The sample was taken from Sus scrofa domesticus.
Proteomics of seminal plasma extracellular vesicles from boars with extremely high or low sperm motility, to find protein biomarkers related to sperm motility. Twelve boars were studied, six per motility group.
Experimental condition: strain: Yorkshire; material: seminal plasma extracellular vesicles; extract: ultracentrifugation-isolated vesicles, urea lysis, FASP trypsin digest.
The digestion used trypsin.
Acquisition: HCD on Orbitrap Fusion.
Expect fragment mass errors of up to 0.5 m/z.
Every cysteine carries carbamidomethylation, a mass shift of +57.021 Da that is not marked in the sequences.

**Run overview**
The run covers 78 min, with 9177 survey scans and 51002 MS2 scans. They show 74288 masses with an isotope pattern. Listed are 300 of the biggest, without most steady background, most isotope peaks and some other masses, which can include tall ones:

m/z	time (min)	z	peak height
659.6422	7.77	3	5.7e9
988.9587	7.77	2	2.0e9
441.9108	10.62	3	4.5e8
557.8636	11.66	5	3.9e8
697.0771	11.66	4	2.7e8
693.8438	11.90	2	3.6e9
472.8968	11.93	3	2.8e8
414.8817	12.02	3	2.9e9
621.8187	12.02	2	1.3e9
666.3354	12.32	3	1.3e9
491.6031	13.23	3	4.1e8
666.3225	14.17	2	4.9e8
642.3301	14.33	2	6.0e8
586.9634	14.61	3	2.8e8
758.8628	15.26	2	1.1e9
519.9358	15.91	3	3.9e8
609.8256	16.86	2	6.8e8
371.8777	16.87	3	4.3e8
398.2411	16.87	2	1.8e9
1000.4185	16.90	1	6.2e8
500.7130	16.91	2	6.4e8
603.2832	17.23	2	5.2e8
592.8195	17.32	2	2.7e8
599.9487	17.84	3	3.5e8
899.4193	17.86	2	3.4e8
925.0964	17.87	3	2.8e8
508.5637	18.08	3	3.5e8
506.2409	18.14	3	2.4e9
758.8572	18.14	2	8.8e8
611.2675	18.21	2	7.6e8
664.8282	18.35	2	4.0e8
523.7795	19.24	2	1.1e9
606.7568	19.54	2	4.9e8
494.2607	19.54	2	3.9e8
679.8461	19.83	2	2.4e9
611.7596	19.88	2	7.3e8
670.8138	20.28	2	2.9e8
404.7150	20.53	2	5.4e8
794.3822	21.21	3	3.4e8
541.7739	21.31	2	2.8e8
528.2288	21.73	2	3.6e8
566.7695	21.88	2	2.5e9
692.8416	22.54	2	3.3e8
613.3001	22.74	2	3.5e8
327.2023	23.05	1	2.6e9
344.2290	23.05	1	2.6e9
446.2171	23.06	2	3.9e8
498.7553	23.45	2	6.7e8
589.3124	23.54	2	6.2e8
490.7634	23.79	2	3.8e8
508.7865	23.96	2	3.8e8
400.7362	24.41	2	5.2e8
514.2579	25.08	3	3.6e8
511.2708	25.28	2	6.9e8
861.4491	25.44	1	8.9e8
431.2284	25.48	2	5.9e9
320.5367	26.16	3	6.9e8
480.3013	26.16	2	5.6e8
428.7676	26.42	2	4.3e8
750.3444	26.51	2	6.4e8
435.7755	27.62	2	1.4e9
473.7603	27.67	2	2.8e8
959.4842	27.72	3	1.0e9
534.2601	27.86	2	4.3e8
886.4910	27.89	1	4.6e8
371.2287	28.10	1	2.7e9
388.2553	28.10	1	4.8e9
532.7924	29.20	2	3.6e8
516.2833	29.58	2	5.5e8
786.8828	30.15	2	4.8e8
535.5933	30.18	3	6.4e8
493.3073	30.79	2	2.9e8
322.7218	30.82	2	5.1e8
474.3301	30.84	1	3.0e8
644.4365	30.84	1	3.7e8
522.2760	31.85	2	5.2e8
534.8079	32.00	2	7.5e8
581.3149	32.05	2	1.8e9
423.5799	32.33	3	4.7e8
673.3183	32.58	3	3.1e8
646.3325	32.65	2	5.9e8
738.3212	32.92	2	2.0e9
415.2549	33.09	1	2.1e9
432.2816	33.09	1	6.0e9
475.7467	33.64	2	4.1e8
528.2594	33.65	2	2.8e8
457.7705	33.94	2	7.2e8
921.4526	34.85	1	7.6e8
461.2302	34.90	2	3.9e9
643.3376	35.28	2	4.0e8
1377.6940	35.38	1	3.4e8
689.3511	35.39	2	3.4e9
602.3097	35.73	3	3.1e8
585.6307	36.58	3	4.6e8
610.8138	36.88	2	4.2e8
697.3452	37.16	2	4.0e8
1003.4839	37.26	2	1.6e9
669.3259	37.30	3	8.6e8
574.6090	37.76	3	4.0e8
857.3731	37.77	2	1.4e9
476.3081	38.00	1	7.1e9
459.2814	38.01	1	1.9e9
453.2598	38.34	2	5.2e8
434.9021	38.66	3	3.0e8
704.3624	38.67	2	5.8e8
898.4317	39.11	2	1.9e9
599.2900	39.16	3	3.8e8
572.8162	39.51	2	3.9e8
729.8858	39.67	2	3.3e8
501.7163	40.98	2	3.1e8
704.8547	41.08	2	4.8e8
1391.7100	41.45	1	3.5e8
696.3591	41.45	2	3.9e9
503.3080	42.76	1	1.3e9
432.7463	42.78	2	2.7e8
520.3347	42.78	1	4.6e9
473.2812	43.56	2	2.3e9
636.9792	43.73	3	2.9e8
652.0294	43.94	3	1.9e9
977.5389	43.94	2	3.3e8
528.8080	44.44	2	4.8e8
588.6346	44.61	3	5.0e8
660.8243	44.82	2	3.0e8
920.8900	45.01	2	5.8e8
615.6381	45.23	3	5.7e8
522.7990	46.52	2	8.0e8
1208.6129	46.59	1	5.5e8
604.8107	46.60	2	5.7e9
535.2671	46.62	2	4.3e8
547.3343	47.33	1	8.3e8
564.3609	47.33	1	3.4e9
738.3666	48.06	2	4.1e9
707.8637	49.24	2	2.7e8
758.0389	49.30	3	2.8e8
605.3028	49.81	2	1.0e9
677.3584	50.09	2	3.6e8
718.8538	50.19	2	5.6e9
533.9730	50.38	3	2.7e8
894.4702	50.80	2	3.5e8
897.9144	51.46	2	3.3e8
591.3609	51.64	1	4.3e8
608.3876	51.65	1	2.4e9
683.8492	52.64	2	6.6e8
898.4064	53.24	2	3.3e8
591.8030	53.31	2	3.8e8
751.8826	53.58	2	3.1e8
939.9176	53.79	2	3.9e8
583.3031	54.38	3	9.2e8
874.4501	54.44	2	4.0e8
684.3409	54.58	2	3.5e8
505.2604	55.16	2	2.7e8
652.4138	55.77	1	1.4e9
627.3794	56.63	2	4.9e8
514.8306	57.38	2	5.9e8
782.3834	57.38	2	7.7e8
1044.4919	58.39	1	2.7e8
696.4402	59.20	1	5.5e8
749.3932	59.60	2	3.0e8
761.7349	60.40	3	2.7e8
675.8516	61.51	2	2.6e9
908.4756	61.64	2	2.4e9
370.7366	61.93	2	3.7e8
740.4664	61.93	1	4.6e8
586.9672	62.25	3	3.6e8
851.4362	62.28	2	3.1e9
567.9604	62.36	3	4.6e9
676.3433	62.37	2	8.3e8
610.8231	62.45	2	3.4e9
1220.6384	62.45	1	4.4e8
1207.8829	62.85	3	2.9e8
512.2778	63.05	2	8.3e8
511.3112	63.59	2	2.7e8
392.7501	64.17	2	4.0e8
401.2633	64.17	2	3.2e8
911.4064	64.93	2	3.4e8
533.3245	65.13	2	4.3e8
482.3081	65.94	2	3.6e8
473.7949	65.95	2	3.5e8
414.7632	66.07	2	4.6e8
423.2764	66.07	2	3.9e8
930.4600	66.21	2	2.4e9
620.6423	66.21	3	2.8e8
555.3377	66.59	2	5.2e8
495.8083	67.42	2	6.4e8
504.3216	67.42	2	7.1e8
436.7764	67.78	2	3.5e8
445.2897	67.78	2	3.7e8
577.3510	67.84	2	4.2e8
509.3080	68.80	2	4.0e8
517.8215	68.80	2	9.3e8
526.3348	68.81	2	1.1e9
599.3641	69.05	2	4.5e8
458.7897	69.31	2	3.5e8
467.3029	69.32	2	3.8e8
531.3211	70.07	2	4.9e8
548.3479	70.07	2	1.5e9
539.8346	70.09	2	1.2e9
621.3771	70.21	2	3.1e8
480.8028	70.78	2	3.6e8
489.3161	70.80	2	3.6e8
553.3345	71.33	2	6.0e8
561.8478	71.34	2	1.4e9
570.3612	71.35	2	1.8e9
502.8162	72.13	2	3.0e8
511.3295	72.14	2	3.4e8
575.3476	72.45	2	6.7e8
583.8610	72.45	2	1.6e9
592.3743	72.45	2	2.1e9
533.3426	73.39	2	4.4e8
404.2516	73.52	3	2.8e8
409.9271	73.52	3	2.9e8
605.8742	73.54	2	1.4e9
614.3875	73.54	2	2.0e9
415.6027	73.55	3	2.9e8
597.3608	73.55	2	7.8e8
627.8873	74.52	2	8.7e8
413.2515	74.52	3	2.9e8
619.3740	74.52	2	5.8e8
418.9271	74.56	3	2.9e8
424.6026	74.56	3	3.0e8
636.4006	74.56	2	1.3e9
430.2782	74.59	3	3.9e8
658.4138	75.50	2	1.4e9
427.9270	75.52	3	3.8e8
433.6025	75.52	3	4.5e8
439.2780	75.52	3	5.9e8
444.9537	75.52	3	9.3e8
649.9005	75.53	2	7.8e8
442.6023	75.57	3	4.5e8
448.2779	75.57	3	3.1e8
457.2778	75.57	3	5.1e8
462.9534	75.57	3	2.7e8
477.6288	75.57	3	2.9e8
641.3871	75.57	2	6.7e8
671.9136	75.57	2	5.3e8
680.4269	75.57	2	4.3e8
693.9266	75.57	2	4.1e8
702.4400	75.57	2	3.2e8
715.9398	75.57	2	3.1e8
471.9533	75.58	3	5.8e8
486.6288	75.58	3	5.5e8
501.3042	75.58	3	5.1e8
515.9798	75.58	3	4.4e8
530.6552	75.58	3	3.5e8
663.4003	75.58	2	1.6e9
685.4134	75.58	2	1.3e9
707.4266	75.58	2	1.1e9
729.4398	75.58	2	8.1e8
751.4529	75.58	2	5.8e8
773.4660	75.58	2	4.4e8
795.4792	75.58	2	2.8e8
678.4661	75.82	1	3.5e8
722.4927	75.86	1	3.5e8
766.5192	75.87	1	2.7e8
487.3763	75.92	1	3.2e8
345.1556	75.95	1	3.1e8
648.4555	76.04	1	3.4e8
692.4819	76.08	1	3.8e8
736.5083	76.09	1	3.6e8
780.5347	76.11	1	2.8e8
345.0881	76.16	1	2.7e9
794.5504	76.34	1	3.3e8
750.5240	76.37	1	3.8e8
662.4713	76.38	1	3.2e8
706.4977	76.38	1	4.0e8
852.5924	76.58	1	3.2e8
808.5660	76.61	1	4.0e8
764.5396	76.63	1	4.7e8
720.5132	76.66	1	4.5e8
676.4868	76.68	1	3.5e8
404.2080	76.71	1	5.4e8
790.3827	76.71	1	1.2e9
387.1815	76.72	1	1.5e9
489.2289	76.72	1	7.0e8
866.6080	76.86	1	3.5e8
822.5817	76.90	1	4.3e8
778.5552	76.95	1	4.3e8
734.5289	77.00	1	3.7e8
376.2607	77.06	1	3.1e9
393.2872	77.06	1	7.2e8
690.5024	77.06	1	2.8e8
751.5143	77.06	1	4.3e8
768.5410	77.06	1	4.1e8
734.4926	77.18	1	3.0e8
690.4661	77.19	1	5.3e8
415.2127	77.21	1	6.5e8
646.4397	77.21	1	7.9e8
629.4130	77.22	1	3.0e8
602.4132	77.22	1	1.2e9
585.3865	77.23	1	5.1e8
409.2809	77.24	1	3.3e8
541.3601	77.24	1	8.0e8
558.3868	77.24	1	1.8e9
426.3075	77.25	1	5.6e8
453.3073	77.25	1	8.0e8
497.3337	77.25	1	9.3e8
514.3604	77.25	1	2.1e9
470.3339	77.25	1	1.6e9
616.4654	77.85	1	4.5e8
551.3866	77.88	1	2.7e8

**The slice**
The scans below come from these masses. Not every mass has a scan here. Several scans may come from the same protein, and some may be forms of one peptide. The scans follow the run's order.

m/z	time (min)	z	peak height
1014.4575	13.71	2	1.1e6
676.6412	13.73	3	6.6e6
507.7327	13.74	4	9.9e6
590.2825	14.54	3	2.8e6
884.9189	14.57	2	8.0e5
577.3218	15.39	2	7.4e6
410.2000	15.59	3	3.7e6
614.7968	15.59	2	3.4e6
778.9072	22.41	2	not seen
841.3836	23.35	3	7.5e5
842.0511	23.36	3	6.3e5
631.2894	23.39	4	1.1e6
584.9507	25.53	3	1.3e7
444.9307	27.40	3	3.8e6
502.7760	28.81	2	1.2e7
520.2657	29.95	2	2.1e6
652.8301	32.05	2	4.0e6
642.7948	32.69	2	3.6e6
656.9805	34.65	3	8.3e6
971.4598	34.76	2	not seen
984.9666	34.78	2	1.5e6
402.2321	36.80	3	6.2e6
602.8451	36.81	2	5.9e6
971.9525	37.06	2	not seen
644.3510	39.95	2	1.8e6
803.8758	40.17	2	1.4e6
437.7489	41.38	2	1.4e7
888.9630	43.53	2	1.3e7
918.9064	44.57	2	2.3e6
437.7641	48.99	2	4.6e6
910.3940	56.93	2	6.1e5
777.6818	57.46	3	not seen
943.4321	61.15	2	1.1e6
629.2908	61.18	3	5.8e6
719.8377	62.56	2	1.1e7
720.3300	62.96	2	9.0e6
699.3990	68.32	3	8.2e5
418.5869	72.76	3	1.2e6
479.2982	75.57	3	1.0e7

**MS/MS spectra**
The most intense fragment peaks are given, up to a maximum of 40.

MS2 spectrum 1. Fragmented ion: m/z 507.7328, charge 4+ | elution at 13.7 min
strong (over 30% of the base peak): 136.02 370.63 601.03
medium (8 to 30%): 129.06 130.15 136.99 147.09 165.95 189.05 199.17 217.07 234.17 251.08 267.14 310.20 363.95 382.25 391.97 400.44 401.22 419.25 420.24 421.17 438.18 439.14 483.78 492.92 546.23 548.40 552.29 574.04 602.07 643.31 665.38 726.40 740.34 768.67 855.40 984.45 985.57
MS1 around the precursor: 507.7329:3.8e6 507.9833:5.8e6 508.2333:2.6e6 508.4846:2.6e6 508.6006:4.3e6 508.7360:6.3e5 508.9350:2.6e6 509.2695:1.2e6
Match: IIHEDGYSEEECKQYK
Est. probability: 98%
Annotation:
| m/z | ion |
|---|---|
| 147.09 | y1 |
| 310.20 | y2 |
| 438.18 | y3 |
| 726.40 | y5 |
| 855.40 | y6 |
| 984.45 | y7 |
| 492.92 | y7^2 |
| 601.03 | y9^2 |
| 768.67 | y12^2 |
| 665.38 | b6 |
| 129.06 | y1-18 |
| 421.17 | y3-17 |
| 199.17 | a2 |
| 548.40 | y8-18^2 or y4-18 |
| 136.02 | imm(Y) |

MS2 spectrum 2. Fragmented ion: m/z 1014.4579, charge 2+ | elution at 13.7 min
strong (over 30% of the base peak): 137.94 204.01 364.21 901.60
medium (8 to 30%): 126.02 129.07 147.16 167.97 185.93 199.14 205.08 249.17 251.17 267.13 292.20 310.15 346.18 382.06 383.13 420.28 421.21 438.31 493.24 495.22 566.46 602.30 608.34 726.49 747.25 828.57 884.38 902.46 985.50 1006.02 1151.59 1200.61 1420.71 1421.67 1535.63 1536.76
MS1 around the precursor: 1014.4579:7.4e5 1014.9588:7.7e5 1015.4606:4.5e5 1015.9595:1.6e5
The same neutral mass as scan 1, in a different charge state and at about the same time. The peaks in common include that scan's y1, y2, y3 and y5.
Match: IIHEDGYSEEECKQYK
Est. probability: 99%
Annotation:
| m/z | ion |
|---|---|
| 147.16 | y1 |
| 310.15 | y2 |
| 438.31 | y3 |
| 566.46 | y4 |
| 726.49 | y5 |
| 1200.61 | y9 |
| 1420.71 | y11 |
| 1535.63 | y12 |
| 901.60 | y14^2 |
| 364.21 | b3 |
| 493.24 | b4 |
| 608.34 | b5 |
| 828.57 | b7 |
| 129.07 | y1-18 |
| 292.20 | y2-18 |
| 420.28 | y3-18 |
| 421.21 | y3-17 |
| 346.18 | b3-18 |
| 199.14 | a2 |
| 1421.67 | y11+i |
| 1536.76 | y12+i |

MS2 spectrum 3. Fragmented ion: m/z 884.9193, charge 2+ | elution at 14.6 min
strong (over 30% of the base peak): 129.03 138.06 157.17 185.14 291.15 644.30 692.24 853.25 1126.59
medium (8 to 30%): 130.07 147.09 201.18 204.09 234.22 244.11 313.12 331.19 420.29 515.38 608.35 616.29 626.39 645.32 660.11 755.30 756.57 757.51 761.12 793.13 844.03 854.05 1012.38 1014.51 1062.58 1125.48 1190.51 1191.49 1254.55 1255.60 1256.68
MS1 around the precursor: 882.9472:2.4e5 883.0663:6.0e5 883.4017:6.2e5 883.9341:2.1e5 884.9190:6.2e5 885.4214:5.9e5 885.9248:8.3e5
Match: AISDKELQEM(ox)STEGSK
Est. probability: 99%
Annotation:
| m/z | ion |
|---|---|
| 147.09 | y1 |
| 234.22 | y2 |
| 291.15 | y3 |
| 420.29 | y4 |
| 608.35 | y6 |
| 755.30 | y7 |
| 1012.38 | y9 |
| 1125.48 | y10 |
| 1254.55 | y11 |
| 692.24 | y12^2 |
| 793.13 | y14^2 |
| 185.14 | b2 |
| 515.38 | b5 |
| 644.30 | b6 |
| 757.51 | b7 |
| 1014.51 | b9 |
| 129.03 | y1-18 |
| 626.39 | b6-18 |
| 157.17 | a2 |
| 244.11 | a3 |
| 616.29 | a6 |
| 645.32 | b6+i |
| 1255.60 | y11+i |

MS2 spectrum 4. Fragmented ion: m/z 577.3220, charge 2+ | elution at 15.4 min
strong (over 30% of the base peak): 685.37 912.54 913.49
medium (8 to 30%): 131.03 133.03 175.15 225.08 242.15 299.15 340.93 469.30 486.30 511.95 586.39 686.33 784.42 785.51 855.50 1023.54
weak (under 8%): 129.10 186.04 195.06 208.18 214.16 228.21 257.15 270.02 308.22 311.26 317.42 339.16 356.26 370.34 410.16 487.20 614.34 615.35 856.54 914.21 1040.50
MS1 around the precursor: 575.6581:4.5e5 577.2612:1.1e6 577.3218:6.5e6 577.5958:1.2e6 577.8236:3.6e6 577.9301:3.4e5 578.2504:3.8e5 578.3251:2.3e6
Match: IQGAVAQPVDR
Est. probability: 99%
Annotation:
| m/z | ion |
|---|---|
| 175.15 | y1 |
| 486.30 | y4 |
| 614.34 | y5 |
| 685.37 | y6 |
| 784.42 | y7 |
| 855.50 | y8 |
| 912.54 | y9 |
| 1040.50 | y10 |
| 242.15 | b2 |
| 299.15 | b3 |
| 370.34 | b4 |
| 469.30 | b5 |
| 1023.54 | y10-17 |
| 511.95 | y10-18^2 |
| 225.08 | b2-17 |
| 214.16 | a2 |
| 487.20 | y4+i |
| 686.33 | y6+i |
| 785.51 | y7+i |
| 856.54 | y8+i |
| 913.49 | y9+i |

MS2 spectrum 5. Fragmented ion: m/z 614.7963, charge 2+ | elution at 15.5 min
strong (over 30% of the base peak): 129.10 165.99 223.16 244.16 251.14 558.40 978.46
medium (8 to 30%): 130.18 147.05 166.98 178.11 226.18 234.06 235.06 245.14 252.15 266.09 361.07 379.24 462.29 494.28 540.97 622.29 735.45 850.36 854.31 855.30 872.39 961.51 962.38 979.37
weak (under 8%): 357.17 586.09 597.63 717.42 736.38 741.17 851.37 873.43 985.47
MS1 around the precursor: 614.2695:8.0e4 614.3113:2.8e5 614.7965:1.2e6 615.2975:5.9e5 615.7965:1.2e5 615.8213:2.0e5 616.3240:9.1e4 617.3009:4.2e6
Match: LHQDICSMPK
Est. probability: 99%
Annotation:
| m/z | ion |
|---|---|
| 147.05 | y1 |
| 244.16 | y2 |
| 462.29 | y4 |
| 622.29 | y5 |
| 735.45 | y6 |
| 850.36 | y7 |
| 978.46 | y8 |
| 558.40 | y9^2 |
| 251.14 | b2 |
| 379.24 | b3 |
| 494.28 | b4 |
| 854.31 | b7 |
| 985.47 | b8 |
| 129.10 | y1-18 |
| 226.18 | y2-18 |
| 357.17 | y3-18 |
| 717.42 | y6-18 |
| 961.51 | y8-17 |
| 361.07 | b3-18 |
| 223.16 | a2 |
| 736.38 | y6+i |
| 851.37 | y7+i |
| 962.38 | y8-17+i |
| 979.37 | y8+i |

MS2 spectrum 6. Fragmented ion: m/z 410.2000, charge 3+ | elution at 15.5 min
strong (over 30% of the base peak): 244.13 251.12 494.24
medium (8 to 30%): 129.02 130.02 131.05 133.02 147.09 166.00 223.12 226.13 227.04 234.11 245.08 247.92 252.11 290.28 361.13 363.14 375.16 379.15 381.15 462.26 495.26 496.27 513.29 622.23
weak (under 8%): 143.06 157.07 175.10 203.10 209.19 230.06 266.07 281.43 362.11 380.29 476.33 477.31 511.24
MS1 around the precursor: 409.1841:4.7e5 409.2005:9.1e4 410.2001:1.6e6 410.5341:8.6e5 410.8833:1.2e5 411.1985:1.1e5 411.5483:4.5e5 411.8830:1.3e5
Same neutral mass as scan 5, at another charge and at about the same time. Recurring here: that scan's b2, b3, b4, y1, y2, y4 and y5.
Match: LHQDICSMPK
Est. probability: 99%
Annotation:
| m/z | ion |
|---|---|
| 147.09 | y1 |
| 244.13 | y2 |
| 375.16 | y3 |
| 462.26 | y4 |
| 622.23 | y5 |
| 251.12 | b2 |
| 379.15 | b3 |
| 494.24 | b4 |
| 226.13 | y2-18 |
| 361.13 | b3-18 |
| 223.12 | a2 |
| 380.29 | b3+i |
| 495.26 | b4+i |

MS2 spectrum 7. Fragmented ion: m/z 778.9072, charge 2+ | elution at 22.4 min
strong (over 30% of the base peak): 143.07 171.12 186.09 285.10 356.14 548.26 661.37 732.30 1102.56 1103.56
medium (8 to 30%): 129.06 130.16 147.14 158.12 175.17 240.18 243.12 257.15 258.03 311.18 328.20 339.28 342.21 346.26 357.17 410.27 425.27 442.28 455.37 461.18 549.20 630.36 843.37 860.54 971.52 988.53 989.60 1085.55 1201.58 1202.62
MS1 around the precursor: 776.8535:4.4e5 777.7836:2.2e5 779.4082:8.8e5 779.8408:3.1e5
Match: GINAVNQQAISN(deam)AQK
Est. probability: 98%
Annotation:
| m/z | ion |
|---|---|
| 147.14 | y1 |
| 346.26 | y3 |
| 461.18 | y4 |
| 548.26 | y5 |
| 661.37 | y6 |
| 732.30 | y7 |
| 860.54 | y8 |
| 988.53 | y9 |
| 1102.56 | y10 |
| 1201.58 | y11 |
| 171.12 | b2 |
| 285.10 | b3 |
| 356.14 | b4 |
| 455.37 | b5 |
| 129.06 | y1-18 |
| 843.37 | y8-17 |
| 971.52 | y9-17 |
| 1085.55 | y10-17 |
| 339.28 | b4-17 |
| 143.07 | a2 |
| 257.15 | a3 or y2-18 |
| 328.20 | a4 or y3-18 |
| 357.17 | b4+i |
| 549.20 | y5+i |
| 1103.56 | y10+i |
| 1202.62 | y11+i |

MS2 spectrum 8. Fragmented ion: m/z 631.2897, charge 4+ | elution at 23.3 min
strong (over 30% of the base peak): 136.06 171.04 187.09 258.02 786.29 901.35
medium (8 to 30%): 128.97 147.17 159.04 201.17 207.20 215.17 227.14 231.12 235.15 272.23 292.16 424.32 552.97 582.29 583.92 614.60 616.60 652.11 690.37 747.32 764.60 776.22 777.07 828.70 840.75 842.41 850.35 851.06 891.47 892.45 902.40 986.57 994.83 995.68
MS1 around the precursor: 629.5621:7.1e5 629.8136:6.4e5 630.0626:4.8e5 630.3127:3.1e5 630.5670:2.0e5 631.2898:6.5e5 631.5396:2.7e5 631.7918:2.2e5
Match: IGEAYGMTESSGPHTLSNHENYK
Est. probability: 90%
Annotation:
| m/z | ion |
|---|---|
| 147.17 | y1 |
| 424.32 | y3 |
| 690.37 | y5 |
| 891.47 | y7 |
| 786.29 | y14^2 |
| 850.35 | y15^2 |
| 901.35 | y16^2 |
| 994.83 | y18^2 |
| 171.04 | b2 |
| 128.97 | y1-18 |
| 292.16 | y2-18 |
| 272.23 | a3 |
| 136.06 | imm(Y) |

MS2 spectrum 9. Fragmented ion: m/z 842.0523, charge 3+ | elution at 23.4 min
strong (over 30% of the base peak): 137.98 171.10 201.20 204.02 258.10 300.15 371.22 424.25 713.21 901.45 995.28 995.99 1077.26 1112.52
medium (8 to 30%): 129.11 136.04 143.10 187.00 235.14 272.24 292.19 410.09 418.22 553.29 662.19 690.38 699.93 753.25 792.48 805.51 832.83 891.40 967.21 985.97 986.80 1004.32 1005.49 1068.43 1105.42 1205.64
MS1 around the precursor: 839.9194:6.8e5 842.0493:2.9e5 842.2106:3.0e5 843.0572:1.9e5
Match: IGEAYGMTESSGPHTLSNHENYK via the M+2 peak
Est. probability: 75%
Close rivals: IGEAYGMTESSGPHTLSN(deam)HENYK via the M+1 peak (15%)
A deamidated peptide is hard to tell from a heavier isotope of the unmodified one.
Annotation, taking the likeliest candidate:
| m/z | ion |
|---|---|
| 424.25 | y3 |
| 553.29 | y4 |
| 690.38 | y5 |
| 891.40 | y7 |
| 1105.42 | y9 |
| 995.28 | y18^2 |
| 171.10 | b2 |
| 300.15 | b3 |
| 371.22 | b4 |
| 129.11 | y1-18 |
| 292.19 | y2-18 |
| 143.10 | a2 |
| 272.24 | a3 |
| 136.04 | imm(Y) |

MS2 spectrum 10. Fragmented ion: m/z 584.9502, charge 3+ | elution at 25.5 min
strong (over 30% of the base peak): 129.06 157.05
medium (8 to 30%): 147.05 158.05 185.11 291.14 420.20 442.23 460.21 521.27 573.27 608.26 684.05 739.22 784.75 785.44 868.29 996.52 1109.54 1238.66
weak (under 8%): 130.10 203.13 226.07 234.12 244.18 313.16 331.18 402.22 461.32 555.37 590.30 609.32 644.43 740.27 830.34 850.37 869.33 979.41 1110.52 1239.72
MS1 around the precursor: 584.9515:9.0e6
Relative to scan 3, the neutral mass is about 16.00 Da lighter. Shared peaks include that scan's b2, b6, y1, y2, y3, y4 and y6. Moved by the same mass, divided by the ion's charge: scan 3's y7 to 739.22, y10 to 1109.54, y11 to 1238.66, y12^2 to 684.05, y14^2 to 784.75.
Match: AISDKELQEMSTEGSK
Est. probability: 99%
Annotation:
| m/z | ion |
|---|---|
| 147.05 | y1 |
| 234.12 | y2 |
| 291.14 | y3 |
| 420.20 | y4 |
| 521.27 | y5 |
| 608.26 | y6 |
| 739.22 | y7 |
| 868.29 | y8 |
| 1109.54 | y10 |
| 555.37 | y10^2 |
| 1238.66 | y11 |
| 684.05 | y12^2 |
| 784.75 | y14^2 |
| 185.11 | b2 |
| 644.43 | b6 |
| 573.27 | b10^2 |
| 129.06 | y1-18 |
| 402.22 | y4-18 |
| 590.30 | y6-18 |
| 850.37 | y8-18 |
| 979.41 | y9-17 |
| 157.05 | a2 |
| 244.18 | a3 |
| 996.52 | b9-18 or y9 |
| 609.32 | y6+i |
| 869.33 | y8+i |
| 1110.52 | y10+i |
| 1239.72 | y11+i |

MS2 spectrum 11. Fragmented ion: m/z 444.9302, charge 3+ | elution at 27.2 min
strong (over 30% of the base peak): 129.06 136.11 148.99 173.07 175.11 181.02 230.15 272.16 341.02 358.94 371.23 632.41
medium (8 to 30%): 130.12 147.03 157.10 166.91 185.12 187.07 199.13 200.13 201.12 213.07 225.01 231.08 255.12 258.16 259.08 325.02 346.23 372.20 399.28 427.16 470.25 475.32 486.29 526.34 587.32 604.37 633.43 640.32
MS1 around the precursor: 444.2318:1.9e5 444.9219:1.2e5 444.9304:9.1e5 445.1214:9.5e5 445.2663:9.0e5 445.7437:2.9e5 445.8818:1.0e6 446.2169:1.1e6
Match: KSLLSSLEEAKK
Est. probability: 75%
Annotation:
| m/z | ion |
|---|---|
| 147.03 | y1 |
| 346.23 | y3 |
| 475.32 | y4 |
| 604.37 | y5 |
| 129.06 | y1-18 |
| 258.16 | y2-17 |
| 587.32 | y5-17 |
| 199.13 | b2-17 |

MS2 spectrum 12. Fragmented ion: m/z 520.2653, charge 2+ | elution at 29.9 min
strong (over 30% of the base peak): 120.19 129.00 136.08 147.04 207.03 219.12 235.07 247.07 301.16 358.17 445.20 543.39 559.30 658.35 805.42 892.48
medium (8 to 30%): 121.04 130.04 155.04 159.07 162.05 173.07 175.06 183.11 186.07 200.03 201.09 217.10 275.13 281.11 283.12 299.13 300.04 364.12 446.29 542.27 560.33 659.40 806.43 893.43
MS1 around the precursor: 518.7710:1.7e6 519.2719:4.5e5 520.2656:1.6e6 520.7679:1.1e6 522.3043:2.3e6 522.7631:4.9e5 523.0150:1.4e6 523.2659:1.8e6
Match: FSFVNSGPGK
Est. probability: 99%
Annotation:
| m/z | ion |
|---|---|
| 147.04 | y1 |
| 301.16 | y3 |
| 358.17 | y4 |
| 445.20 | y5 |
| 559.30 | y6 |
| 658.35 | y7 |
| 805.42 | y8 |
| 892.48 | y9 |
| 235.07 | b2 |
| 893.43 | b9 |
| 129.00 | y1-18 |
| 186.07 | y2-18 |
| 283.12 | y3-18 |
| 542.27 | y6-17 |
| 217.10 | b2-18 |
| 364.12 | b3-18 |
| 207.03 | a2 |
| 446.29 | y5+i |
| 560.33 | y6+i |
| 659.40 | y7+i |
| 806.43 | y8+i |

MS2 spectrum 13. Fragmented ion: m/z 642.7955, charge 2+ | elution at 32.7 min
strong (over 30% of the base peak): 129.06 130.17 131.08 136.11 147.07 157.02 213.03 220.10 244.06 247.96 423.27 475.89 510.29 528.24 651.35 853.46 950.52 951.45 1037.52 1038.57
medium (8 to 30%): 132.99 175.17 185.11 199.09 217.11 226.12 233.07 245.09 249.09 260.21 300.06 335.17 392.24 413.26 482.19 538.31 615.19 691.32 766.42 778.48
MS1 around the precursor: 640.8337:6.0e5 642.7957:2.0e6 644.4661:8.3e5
Match: SCSPSDLDYLK
Est. probability: 99%
Annotation:
| m/z | ion |
|---|---|
| 147.07 | y1 |
| 260.21 | y2 |
| 423.27 | y3 |
| 538.31 | y4 |
| 651.35 | y5 |
| 766.42 | y6 |
| 853.46 | y7 |
| 950.52 | y8 |
| 475.89 | y8^2 |
| 1037.52 | y9 |
| 247.96 | b2 |
| 335.17 | b3 |
| 129.06 | y1-18 |
| 220.10 | a2 |
| 136.11 | imm(Y) |
| 951.45 | y8+i |
| 1038.57 | y9+i |

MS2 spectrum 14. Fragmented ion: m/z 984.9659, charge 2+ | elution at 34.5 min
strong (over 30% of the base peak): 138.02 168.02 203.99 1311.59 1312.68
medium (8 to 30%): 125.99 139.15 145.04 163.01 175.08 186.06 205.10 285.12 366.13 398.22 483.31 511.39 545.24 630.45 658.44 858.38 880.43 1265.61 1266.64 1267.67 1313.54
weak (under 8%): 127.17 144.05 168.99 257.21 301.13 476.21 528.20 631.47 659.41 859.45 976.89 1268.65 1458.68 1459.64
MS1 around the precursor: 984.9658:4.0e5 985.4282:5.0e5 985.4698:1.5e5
Match: IPYHFPEAGVPENNNDR
Est. probability: 90%
Annotation:
| m/z | ion |
|---|---|
| 175.08 | y1 |
| 858.38 | y7 |
| 1311.59 | y12 |
| 1458.68 | y13 |
| 511.39 | b4 |
| 658.44 | b5 |
| 483.31 | a4 |
| 630.45 | a5 |
| 659.41 | b5+i |
| 859.45 | y7+i |
| 1312.68 | y12+i |
| 1459.64 | y13+i |

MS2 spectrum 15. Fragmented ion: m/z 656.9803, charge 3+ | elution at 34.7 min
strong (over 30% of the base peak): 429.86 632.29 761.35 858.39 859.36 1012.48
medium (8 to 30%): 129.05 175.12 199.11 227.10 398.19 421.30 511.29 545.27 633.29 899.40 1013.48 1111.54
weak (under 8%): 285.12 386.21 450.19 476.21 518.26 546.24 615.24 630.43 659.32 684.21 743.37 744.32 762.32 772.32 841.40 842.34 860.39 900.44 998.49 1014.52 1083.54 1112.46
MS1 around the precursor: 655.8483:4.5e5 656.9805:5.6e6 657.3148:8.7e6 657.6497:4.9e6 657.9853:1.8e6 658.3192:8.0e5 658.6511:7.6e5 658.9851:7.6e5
The same neutral mass as scan 14, at another charge and at about the same time. Shared peaks include that scan's b4, y1 and y7.
Match: IPYHFPEAGVPENNNDR
Est. probability: 99%
Annotation:
| m/z | ion |
|---|---|
| 175.12 | y1 |
| 518.26 | y4 |
| 632.29 | y5 |
| 761.35 | y6 |
| 858.39 | y7 |
| 429.86 | y7^2 |
| 511.29 | b4 |
| 1012.48 | b9 |
| 1111.54 | b10 |
| 386.21 | y3-18 |
| 615.24 | y5-17 |
| 743.37 | y6-18 |
| 744.32 | y6-17 |
| 841.40 | y7-17 |
| 630.43 | a5 |
| 633.29 | y5+i |
| 762.32 | y6+i |
| 859.36 | y7+i |
| 1013.48 | b9+i |
| 1112.46 | b10+i |

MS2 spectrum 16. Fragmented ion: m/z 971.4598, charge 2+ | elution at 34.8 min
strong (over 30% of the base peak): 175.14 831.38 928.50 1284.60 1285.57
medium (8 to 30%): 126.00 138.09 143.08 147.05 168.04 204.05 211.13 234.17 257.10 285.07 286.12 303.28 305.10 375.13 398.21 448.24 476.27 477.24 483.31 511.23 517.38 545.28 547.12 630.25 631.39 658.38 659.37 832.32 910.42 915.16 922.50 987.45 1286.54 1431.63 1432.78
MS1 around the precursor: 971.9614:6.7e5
Match: IPYHFPEAGVPENSNDR
Est. probability: 90%
Annotation:
| m/z | ion |
|---|---|
| 175.14 | y1 |
| 831.38 | y7 |
| 987.45 | y9 |
| 1284.60 | y12 |
| 1431.63 | y13 |
| 915.16 | y16^2 |
| 211.13 | b2 |
| 511.23 | b4 |
| 658.38 | b5 |
| 483.31 | a4 |
| 832.32 | y7+i |
| 1285.57 | y12+i |
| 1432.78 | y13+i |

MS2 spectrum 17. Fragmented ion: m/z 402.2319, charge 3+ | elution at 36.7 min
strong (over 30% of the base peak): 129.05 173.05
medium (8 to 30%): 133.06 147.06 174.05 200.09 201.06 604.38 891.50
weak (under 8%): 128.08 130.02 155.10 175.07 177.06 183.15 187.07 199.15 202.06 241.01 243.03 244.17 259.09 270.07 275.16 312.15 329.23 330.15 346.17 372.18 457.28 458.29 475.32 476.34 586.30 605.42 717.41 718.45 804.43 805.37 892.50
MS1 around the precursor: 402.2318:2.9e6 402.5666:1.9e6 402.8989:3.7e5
Match: SLLSSLEEAKK
Est. probability: 99%
Annotation:
| m/z | ion |
|---|---|
| 147.06 | y1 |
| 275.16 | y2 |
| 346.17 | y3 |
| 475.32 | y4 |
| 604.38 | y5 |
| 717.41 | y6 |
| 804.43 | y7 |
| 891.50 | y8 |
| 201.06 | b2 |
| 129.05 | y1-18 |
| 329.23 | y3-17 |
| 586.30 | y5-18 |
| 183.15 | b2-18 |
| 173.05 | a2 |
| 476.34 | y4+i |
| 605.42 | y5+i |
| 718.45 | y6+i |
| 805.37 | y7+i |
| 892.50 | y8+i |

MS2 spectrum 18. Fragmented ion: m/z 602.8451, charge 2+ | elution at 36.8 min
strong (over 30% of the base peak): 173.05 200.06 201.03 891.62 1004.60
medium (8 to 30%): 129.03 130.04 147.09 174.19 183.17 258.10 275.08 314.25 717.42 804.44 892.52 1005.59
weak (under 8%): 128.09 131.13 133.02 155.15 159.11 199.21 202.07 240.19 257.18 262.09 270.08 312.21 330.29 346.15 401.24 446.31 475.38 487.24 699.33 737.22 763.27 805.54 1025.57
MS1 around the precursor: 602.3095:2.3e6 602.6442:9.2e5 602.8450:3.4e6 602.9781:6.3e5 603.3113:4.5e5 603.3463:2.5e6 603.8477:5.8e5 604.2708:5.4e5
Same neutral mass as scan 17, at another charge and at about the same time. The peaks in common include that scan's b2, y1, y2, y3, y4, y6, y7 and y8.
Match: SLLSSLEEAKK
Est. probability: 99%
Annotation:
| m/z | ion |
|---|---|
| 147.09 | y1 |
| 275.08 | y2 |
| 346.15 | y3 |
| 475.38 | y4 |
| 717.42 | y6 |
| 804.44 | y7 |
| 891.62 | y8 |
| 446.31 | y8^2 |
| 1004.60 | y9 |
| 201.03 | b2 |
| 314.25 | b3 |
| 401.24 | b4 |
| 129.03 | y1-18 |
| 257.18 | y2-18 |
| 258.10 | y2-17 |
| 699.33 | y6-18 |
| 183.17 | b2-18 |
| 173.05 | a2 |
| 805.54 | y7+i |
| 892.52 | y8+i |
| 1005.59 | y9+i |

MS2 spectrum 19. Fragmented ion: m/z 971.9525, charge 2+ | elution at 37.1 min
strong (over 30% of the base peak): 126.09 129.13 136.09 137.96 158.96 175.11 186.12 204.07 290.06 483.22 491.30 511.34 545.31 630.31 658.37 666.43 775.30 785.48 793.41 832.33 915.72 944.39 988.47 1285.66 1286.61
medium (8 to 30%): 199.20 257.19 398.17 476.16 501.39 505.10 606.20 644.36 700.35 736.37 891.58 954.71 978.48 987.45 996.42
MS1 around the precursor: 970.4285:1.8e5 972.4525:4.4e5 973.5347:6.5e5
Against scan 16, the neutral mass is about 0.99 Da heavier. Shared peaks include scan 16's b4, b5 and y1.
Match: IPYHFPEAGVPEN(deam)SNDR
Est. probability: 60%
Close rivals: IPYHFPEAGVPENSN(deam)DR (35%)
Too few site-determining ions to place the modification firmly.
Annotation, taking the likeliest candidate:
| m/z | ion |
|---|---|
| 175.11 | y1 |
| 290.06 | y2 |
| 491.30 | y4 |
| 606.20 | y5 |
| 832.33 | y7 |
| 988.47 | y9 |
| 1285.66 | y12 |
| 785.48 | y14^2 |
| 915.72 | y16^2 |
| 511.34 | b4 |
| 658.37 | b5 |
| 136.09 | imm(Y) |
| 1286.61 | y12+i |

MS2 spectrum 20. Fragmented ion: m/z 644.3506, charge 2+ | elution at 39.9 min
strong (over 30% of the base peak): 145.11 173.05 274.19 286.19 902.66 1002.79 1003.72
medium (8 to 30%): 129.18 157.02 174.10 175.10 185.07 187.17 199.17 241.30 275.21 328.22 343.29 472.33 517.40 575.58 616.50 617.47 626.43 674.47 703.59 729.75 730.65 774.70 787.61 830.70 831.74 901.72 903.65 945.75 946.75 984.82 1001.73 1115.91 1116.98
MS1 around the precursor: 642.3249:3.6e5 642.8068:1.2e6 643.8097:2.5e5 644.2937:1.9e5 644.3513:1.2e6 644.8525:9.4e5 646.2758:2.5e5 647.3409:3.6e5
Match: TAIGDTLVQDVR
Est. probability: 99%
Annotation:
| m/z | ion |
|---|---|
| 175.10 | y1 |
| 274.19 | y2 |
| 517.40 | y4 |
| 616.50 | y5 |
| 729.75 | y6 |
| 830.70 | y7 |
| 945.75 | y8 |
| 1002.79 | y9 |
| 1115.91 | y10 |
| 173.05 | b2 |
| 286.19 | b3 |
| 343.29 | b4 |
| 145.11 | a2 |
| 730.65 | y6+i |
| 831.74 | y7+i |
| 946.75 | y8+i |
| 1003.72 | y9+i |
| 1116.98 | y10+i |

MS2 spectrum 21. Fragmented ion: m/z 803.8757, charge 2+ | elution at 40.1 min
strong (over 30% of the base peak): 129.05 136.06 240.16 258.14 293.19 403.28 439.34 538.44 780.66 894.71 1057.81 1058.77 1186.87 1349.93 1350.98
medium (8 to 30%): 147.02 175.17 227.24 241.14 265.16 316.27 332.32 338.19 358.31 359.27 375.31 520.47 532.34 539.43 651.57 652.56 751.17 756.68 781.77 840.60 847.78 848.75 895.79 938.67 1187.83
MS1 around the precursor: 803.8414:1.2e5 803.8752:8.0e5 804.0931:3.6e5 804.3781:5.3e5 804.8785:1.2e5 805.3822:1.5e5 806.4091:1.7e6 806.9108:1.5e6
Match: EQYEYNELVTYR
Est. probability: 99%
Annotation:
| m/z | ion |
|---|---|
| 175.17 | y1 |
| 338.19 | y2 |
| 439.34 | y3 |
| 538.44 | y4 |
| 651.57 | y5 |
| 780.66 | y6 |
| 894.71 | y7 |
| 1057.81 | y8 |
| 1186.87 | y9 |
| 1349.93 | y10 |
| 258.14 | b2 |
| 240.16 | b2-18 |
| 403.28 | b3-18 |
| 532.34 | b4-18 |
| 938.67 | b7-18 |
| 520.47 | y4-18 or y8-18^2 |
| 136.06 | imm(Y) |
| 539.43 | y4+i |
| 652.56 | y5+i |
| 781.77 | y6+i |
| 895.79 | y7+i |
| 1058.77 | y8+i |
| 1187.83 | y9+i |
| 1350.98 | y10+i |

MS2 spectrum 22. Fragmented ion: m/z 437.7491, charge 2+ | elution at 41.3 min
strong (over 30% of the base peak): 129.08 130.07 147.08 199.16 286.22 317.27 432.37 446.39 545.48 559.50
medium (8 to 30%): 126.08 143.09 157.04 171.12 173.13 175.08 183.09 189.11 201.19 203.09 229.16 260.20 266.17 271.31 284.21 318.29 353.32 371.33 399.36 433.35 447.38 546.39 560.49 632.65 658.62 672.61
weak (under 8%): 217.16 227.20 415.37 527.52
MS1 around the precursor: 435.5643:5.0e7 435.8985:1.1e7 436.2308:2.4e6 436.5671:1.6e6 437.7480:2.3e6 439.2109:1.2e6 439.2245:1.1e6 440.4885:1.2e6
Match: ESILDGLK
Est. probability: 90%
Annotation:
| m/z | ion |
|---|---|
| 147.08 | y1 |
| 260.20 | y2 |
| 317.27 | y3 |
| 432.37 | y4 |
| 545.48 | y5 |
| 658.62 | y6 |
| 217.16 | b2 |
| 527.52 | y5-18 |
| 199.16 | b2-18 |
| 189.11 | a2 |
| 433.35 | y4+i |
| 546.39 | y5+i |

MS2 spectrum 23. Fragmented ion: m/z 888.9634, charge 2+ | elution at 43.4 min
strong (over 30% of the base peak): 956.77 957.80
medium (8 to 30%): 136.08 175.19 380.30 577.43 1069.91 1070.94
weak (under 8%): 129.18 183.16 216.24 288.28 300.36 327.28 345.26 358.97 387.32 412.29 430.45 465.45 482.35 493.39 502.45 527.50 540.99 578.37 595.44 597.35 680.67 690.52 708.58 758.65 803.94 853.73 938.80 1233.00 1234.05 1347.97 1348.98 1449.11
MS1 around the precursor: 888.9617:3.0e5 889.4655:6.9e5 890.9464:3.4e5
Match: ISQTN(deam)YIPTQQDVLR
Est. probability: 98%
Annotation:
| m/z | ion |
|---|---|
| 175.19 | y1 |
| 288.28 | y2 |
| 387.32 | y3 |
| 502.45 | y4 |
| 758.65 | y6 |
| 956.77 | y8 |
| 1069.91 | y9 |
| 1233.00 | y10 |
| 1347.97 | y11 |
| 1449.11 | y12 |
| 430.45 | b4 |
| 708.58 | b6 |
| 938.80 | y8-18 |
| 183.16 | b2-18 |
| 412.29 | b4-18 |
| 527.50 | b5-18 |
| 690.52 | b6-18 |
| 680.67 | a6 |
| 136.08 | imm(Y) |
| 957.80 | y8+i |
| 1070.94 | y9+i |
| 1234.05 | y10+i |
| 1348.98 | y11+i |

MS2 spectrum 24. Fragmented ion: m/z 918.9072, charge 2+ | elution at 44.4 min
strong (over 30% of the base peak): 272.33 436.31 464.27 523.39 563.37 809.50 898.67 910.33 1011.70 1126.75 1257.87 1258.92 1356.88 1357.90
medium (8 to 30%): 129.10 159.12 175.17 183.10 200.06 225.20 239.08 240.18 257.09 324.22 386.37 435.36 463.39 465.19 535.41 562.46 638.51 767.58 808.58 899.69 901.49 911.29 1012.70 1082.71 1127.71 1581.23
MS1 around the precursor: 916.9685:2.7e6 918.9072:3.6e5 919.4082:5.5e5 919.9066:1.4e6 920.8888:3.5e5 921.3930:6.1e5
Match: QQSHVMDIMEDSFNR
Est. probability: 99%
Annotation:
| m/z | ion |
|---|---|
| 175.17 | y1 |
| 436.31 | y3 |
| 523.39 | y4 |
| 638.51 | y5 |
| 767.58 | y6 |
| 898.67 | y7 |
| 1011.70 | y8 |
| 1126.75 | y9 |
| 1257.87 | y10 |
| 1356.88 | y11 |
| 257.09 | b2 |
| 272.33 | y2-17 |
| 239.08 | b2-18 |
| 463.39 | b4-18 |
| 464.27 | b4-17 |
| 562.46 | b5-18 |
| 563.37 | b5-17 |
| 808.58 | b7-18 |
| 809.50 | b7-17 |
| 910.33 | parent-18^2 |
| 465.19 | b4-17+i |
| 899.69 | y7+i |
| 1012.70 | y8+i |
| 1127.71 | y9+i |
| 1258.92 | y10+i |
| 1357.90 | y11+i |

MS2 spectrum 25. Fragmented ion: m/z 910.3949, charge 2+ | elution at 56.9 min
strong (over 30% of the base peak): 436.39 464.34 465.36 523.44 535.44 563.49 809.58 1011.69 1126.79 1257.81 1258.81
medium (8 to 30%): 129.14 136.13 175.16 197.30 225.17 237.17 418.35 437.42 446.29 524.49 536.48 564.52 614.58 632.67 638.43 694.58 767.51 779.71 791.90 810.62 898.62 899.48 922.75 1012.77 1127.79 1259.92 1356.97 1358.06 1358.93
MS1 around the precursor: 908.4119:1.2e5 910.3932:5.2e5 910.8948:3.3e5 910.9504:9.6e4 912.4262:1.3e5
Relative to scan 24, this peptide measures about 17.02 Da lighter. The peaks in common include scan 24's y4, y5, y6, y7, y8, y9, y10 and y11.
Match: (pyro)-QQSHVMDIMEDSFNR
Est. probability: 99%
Annotation:
| m/z | ion |
|---|---|
| 175.16 | y1 |
| 436.39 | y3 |
| 523.44 | y4 |
| 638.43 | y5 |
| 767.51 | y6 |
| 898.62 | y7 |
| 1011.69 | y8 |
| 1126.79 | y9 |
| 1257.81 | y10 |
| 1356.97 | y11 |
| 464.34 | b4 |
| 563.49 | b5 |
| 694.58 | b6 |
| 809.58 | b7 |
| 922.75 | b8 |
| 418.35 | y3-18 |
| 446.29 | b4-18 |
| 535.44 | a5 |
| 437.42 | y3+i |
| 465.36 | b4+i |
| 524.49 | y4+i |
| 564.52 | b5+i |
| 810.62 | b7+i |
| 899.48 | y7+i |
| 1012.77 | y8+i |
| 1127.79 | y9+i |
| 1258.81 | y10+i |

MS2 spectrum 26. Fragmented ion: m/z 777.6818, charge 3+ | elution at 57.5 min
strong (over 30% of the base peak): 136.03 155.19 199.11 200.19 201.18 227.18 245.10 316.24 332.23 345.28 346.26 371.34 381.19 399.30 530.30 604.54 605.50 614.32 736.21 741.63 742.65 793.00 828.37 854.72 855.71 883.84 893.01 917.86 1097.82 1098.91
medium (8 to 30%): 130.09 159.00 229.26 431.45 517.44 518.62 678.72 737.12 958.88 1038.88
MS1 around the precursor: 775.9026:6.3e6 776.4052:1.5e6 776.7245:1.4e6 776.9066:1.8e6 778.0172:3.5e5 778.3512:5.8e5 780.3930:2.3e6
Match: EDATMEAIDEEGWLHSGDLGR
Est. probability: 99%
Annotation:
| m/z | ion |
|---|---|
| 345.28 | y3 |
| 517.44 | y5 |
| 604.54 | y6 |
| 741.63 | y7 |
| 854.72 | y8 |
| 1097.82 | y10 |
| 678.72 | y12^2 |
| 736.21 | y13^2 |
| 828.37 | y15^2 |
| 245.10 | b2 |
| 316.24 | b3 |
| 431.45 | b8^2 |
| 605.50 | y6+i |
| 1098.91 | y10+i |

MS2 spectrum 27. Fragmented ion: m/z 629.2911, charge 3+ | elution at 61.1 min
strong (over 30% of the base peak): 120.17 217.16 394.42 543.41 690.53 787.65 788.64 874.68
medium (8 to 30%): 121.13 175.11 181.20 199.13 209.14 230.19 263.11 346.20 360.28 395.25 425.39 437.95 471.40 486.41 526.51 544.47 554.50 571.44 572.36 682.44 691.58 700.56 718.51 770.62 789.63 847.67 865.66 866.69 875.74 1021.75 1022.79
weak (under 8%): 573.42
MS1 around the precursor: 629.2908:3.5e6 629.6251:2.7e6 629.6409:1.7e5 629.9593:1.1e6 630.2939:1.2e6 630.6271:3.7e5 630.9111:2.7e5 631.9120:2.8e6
Match: EPFDTQFFSPFGSSHR
Est. probability: 99%
Annotation:
| m/z | ion |
|---|---|
| 175.11 | y1 |
| 486.41 | y4 |
| 543.41 | y5 |
| 690.53 | y6 |
| 787.65 | y7 |
| 394.42 | y7^2 |
| 874.68 | y8 |
| 437.95 | y8^2 |
| 1021.75 | y9 |
| 718.51 | b6 |
| 865.66 | b7 |
| 526.51 | y5-17 |
| 770.62 | y7-17 |
| 471.40 | b4-18 |
| 572.36 | b5-18 |
| 700.56 | b6-18 |
| 847.67 | b7-18 or b15-18^2 |
| 120.17 | imm(F) |
| 544.47 | y5+i |
| 573.42 | b5-18+i |
| 691.58 | y6+i |
| 788.64 | y7+i |
| 866.69 | b7+i |
| 875.74 | y8+i |
| 1022.79 | y9+i |

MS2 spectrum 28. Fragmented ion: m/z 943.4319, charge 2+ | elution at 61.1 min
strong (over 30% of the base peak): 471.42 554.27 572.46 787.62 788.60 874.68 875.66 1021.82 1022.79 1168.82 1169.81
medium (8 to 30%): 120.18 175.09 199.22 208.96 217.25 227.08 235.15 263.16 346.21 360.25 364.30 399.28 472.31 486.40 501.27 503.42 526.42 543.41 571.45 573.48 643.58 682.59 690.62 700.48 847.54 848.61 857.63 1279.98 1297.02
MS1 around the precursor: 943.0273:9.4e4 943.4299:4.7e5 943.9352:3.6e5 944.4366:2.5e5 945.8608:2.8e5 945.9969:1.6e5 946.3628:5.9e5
The same neutral mass as scan 27, in a different charge state and at about the same time. Shared peaks include that scan's y1, y4, y5, y7, y8 and y9.
Match: EPFDTQFFSPFGSSHR
Est. probability: 99%
Annotation:
| m/z | ion |
|---|---|
| 175.09 | y1 |
| 399.28 | y3 |
| 486.40 | y4 |
| 543.41 | y5 |
| 787.62 | y7 |
| 874.68 | y8 |
| 1021.82 | y9 |
| 1168.82 | y10 |
| 1297.02 | y11 |
| 227.08 | b2 |
| 526.42 | y5-17 |
| 857.63 | y8-17 |
| 471.42 | b4-18 |
| 572.46 | b5-18 |
| 700.48 | b6-18 |
| 847.54 | b7-18 |
| 199.22 | a2 |
| 346.21 | a3 |
| 690.62 | y6 or a6 |
| 120.18 | imm(F) |
| 472.31 | b4-18+i |
| 573.48 | b5-18+i |
| 788.60 | y7+i |
| 875.66 | y8+i |
| 1022.79 | y9+i |
| 1169.81 | y10+i |

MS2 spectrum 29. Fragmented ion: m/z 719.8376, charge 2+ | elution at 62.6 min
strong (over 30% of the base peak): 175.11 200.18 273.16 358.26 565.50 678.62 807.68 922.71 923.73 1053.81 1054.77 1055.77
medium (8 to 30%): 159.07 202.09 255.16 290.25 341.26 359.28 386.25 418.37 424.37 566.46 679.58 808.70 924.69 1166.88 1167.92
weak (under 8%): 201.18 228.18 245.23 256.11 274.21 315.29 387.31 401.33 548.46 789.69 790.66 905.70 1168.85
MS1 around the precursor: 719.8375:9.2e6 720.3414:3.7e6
Match: ASNIMDELFQDR
Est. probability: 99%
Annotation:
| m/z | ion |
|---|---|
| 175.11 | y1 |
| 290.25 | y2 |
| 418.37 | y3 |
| 565.50 | y4 |
| 678.62 | y5 |
| 807.68 | y6 |
| 922.71 | y7 |
| 1053.81 | y8 |
| 1166.88 | y9 |
| 159.07 | b2 |
| 273.16 | b3 |
| 386.25 | b4 |
| 401.33 | y3-17 |
| 548.46 | y4-17 |
| 789.69 | y6-18 |
| 790.66 | y6-17 |
| 905.70 | y7-17 |
| 255.16 | b3-18 |
| 245.23 | a3 |
| 387.31 | b4+i |
| 566.46 | y4+i |
| 679.58 | y5+i |
| 808.70 | y6+i |
| 923.73 | y7+i |
| 1054.77 | y8+i |
| 1167.92 | y9+i |

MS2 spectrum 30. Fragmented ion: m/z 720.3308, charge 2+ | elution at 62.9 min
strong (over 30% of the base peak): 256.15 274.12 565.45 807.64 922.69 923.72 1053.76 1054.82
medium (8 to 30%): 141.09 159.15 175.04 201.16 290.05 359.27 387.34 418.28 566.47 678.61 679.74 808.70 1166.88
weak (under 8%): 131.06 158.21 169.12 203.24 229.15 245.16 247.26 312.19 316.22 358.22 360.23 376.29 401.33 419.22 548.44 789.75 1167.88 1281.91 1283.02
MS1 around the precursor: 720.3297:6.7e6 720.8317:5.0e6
Relative to scan 29, this peptide measures about 0.99 Da heavier. Shared peaks include that scan's y2, y3, y4, y5, y6, y7, y8 and y9.
Match: ASN(deam)IMDELFQDR
Est. probability: 99%
Annotation:
| m/z | ion |
|---|---|
| 175.04 | y1 |
| 290.05 | y2 |
| 418.28 | y3 |
| 565.45 | y4 |
| 678.61 | y5 |
| 807.64 | y6 |
| 922.69 | y7 |
| 1053.76 | y8 |
| 1166.88 | y9 |
| 1281.91 | y10 |
| 159.15 | b2 |
| 274.12 | b3 |
| 387.34 | b4 |
| 158.21 | y1-17 |
| 401.33 | y3-17 |
| 548.44 | y4-17 |
| 141.09 | b2-18 |
| 256.15 | b3-18 |
| 131.06 | a2 |
| 359.27 | a4 |
| 419.22 | y3+i |
| 566.47 | y4+i |
| 679.74 | y5+i |
| 808.70 | y6+i |
| 923.72 | y7+i |
| 1054.82 | y8+i |
| 1167.88 | y9+i |
| 1283.02 | y10+i |

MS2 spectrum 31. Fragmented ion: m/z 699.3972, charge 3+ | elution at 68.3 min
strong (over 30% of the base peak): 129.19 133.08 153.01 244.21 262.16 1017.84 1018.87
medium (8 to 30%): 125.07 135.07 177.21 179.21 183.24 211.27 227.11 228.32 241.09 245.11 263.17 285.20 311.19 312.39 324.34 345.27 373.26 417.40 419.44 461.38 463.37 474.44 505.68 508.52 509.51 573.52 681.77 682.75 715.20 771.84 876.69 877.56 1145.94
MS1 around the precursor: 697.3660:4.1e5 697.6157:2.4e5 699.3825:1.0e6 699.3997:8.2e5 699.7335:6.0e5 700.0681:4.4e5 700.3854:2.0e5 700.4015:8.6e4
Match: DQTPLILAVKPSFLVPDSR
Est. probability: 98%
Annotation:
| m/z | ion |
|---|---|
| 262.16 | y2 |
| 474.44 | y4 |
| 573.52 | y5 |
| 417.40 | y7^2 |
| 1017.84 | y9 |
| 1145.94 | y10 |
| 715.20 | y13^2 |
| 771.84 | y14^2 |
| 876.69 | y16^2 |
| 244.21 | b2 |
| 345.27 | b3 |
| 1018.87 | y9+i |

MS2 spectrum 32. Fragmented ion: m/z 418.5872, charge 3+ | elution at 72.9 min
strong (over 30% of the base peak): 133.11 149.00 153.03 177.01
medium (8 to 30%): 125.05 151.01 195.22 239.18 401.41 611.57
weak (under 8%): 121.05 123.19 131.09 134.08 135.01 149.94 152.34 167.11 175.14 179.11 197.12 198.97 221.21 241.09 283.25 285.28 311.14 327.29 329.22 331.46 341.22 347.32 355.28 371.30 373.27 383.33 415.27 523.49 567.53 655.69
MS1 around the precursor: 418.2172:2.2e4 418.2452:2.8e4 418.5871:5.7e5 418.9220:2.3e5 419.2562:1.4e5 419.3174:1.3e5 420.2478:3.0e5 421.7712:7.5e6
Match: not identified

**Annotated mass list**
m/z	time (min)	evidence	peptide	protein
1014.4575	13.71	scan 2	IIHEDGYSEEECKQYK	GNAI3
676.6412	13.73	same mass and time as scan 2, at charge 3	IIHEDGYSEEECKQYK	GNAI3
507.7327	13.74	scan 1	IIHEDGYSEEECKQYK	GNAI3
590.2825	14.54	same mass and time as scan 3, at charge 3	AISDKELQEM(ox)STEGSK	CLU
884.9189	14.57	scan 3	AISDKELQEM(ox)STEGSK	CLU
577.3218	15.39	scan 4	IQGAVAQPVDR	KIAA1549 (A0A4X1VG52)
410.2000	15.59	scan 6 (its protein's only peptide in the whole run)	LHQDICSMPK	Eppin-like (A0A8D1QMT9) (rests on one peptide)
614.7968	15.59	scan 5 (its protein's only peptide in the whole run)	LHQDICSMPK	Eppin-like (A0A8D1QMT9) (rests on one peptide)
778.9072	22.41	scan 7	GINAVNQQAISN(deam)AQK	ACSBG2
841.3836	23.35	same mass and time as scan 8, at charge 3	IGEAYGMTESSGPHTLSNHENYK	ACSBG2
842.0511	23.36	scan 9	IGEAYGMTESSGPHTLSNHENYK via the M+2 peak (uncertain)	ACSBG2
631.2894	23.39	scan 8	IGEAYGMTESSGPHTLSNHENYK	ACSBG2
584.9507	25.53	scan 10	AISDKELQEMSTEGSK	CLU
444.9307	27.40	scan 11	KSLLSSLEEAKK (uncertain)	CLU, if the peptide is right
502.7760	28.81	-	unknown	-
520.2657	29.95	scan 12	FSFVNSGPGK	Env protein (F8S327)
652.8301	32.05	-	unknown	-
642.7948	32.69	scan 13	SCSPSDLDYLK	Env protein (F8S327)
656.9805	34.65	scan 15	IPYHFPEAGVPENNNDR	a variant or close relative of CLU
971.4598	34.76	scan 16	IPYHFPEAGVPENSNDR	CLU
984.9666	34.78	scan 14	IPYHFPEAGVPENNNDR	a variant or close relative of CLU
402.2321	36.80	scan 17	SLLSSLEEAKK	CLU
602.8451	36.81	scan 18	SLLSSLEEAKK	CLU
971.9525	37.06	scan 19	IPYHFPEAGVPEN(deam)SNDR (site uncertain)	CLU
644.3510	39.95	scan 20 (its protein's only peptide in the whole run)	TAIGDTLVQDVR	PBLD (rests on one peptide)
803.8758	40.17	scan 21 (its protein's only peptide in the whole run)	EQYEYNELVTYR	Sushi domain-containing protein (A0A8D0THA4) (rests on one peptide)
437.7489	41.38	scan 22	ESILDGLK	-
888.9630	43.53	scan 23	ISQTN(deam)YIPTQQDVLR	GNAI3
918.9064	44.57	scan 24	QQSHVMDIMEDSFNR	CLU
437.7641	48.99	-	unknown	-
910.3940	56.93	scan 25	(pyro)-QQSHVMDIMEDSFNR	CLU
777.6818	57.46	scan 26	EDATMEAIDEEGWLHSGDLGR	ACSBG2
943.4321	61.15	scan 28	EPFDTQFFSPFGSSHR	CLU
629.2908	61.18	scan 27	EPFDTQFFSPFGSSHR	CLU
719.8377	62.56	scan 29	ASNIMDELFQDR	CLU
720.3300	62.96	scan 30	ASN(deam)IMDELFQDR	CLU
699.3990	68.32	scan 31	DQTPLILAVKPSFLVPDSR	KIAA1549 (A0A4X1VG52)
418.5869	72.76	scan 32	unknown	-
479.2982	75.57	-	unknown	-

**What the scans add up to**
- Scans 1, 2 and 23: 2 peptides of G protein subunit alpha i3 (GNAI3, A0A8D1FMS7). These scans cover residues 55-70 and 162-176 of its 354 residues.
- Scans 3, 10, 14, 15, 16, 17, 18, 19, 24, 25, 27, 28, 29 and 30: 7 peptides of Clusterin (CLU, Q29549) or of its close relatives. Scan 11 may belong here too.
- Scans 4 and 31: 2 peptides of KIAA1549 (A0A4X1VG52). These scans cover residues 935-953 and 1186-1196 of its 1851 residues.
- Scans 7, 8, 9 and 26: 3 peptides of Long-chain-fatty-acid--CoA ligase ACSBG2 (ACSBG2, A0A4X1VSP4). These scans cover residues 424-446, 487-507 and 618-632 of its 674 residues.
- Scans 12 and 13: 2 peptides of Env protein (F8S327). These scans cover residues 156-165 and 176-186 of its 657 residues.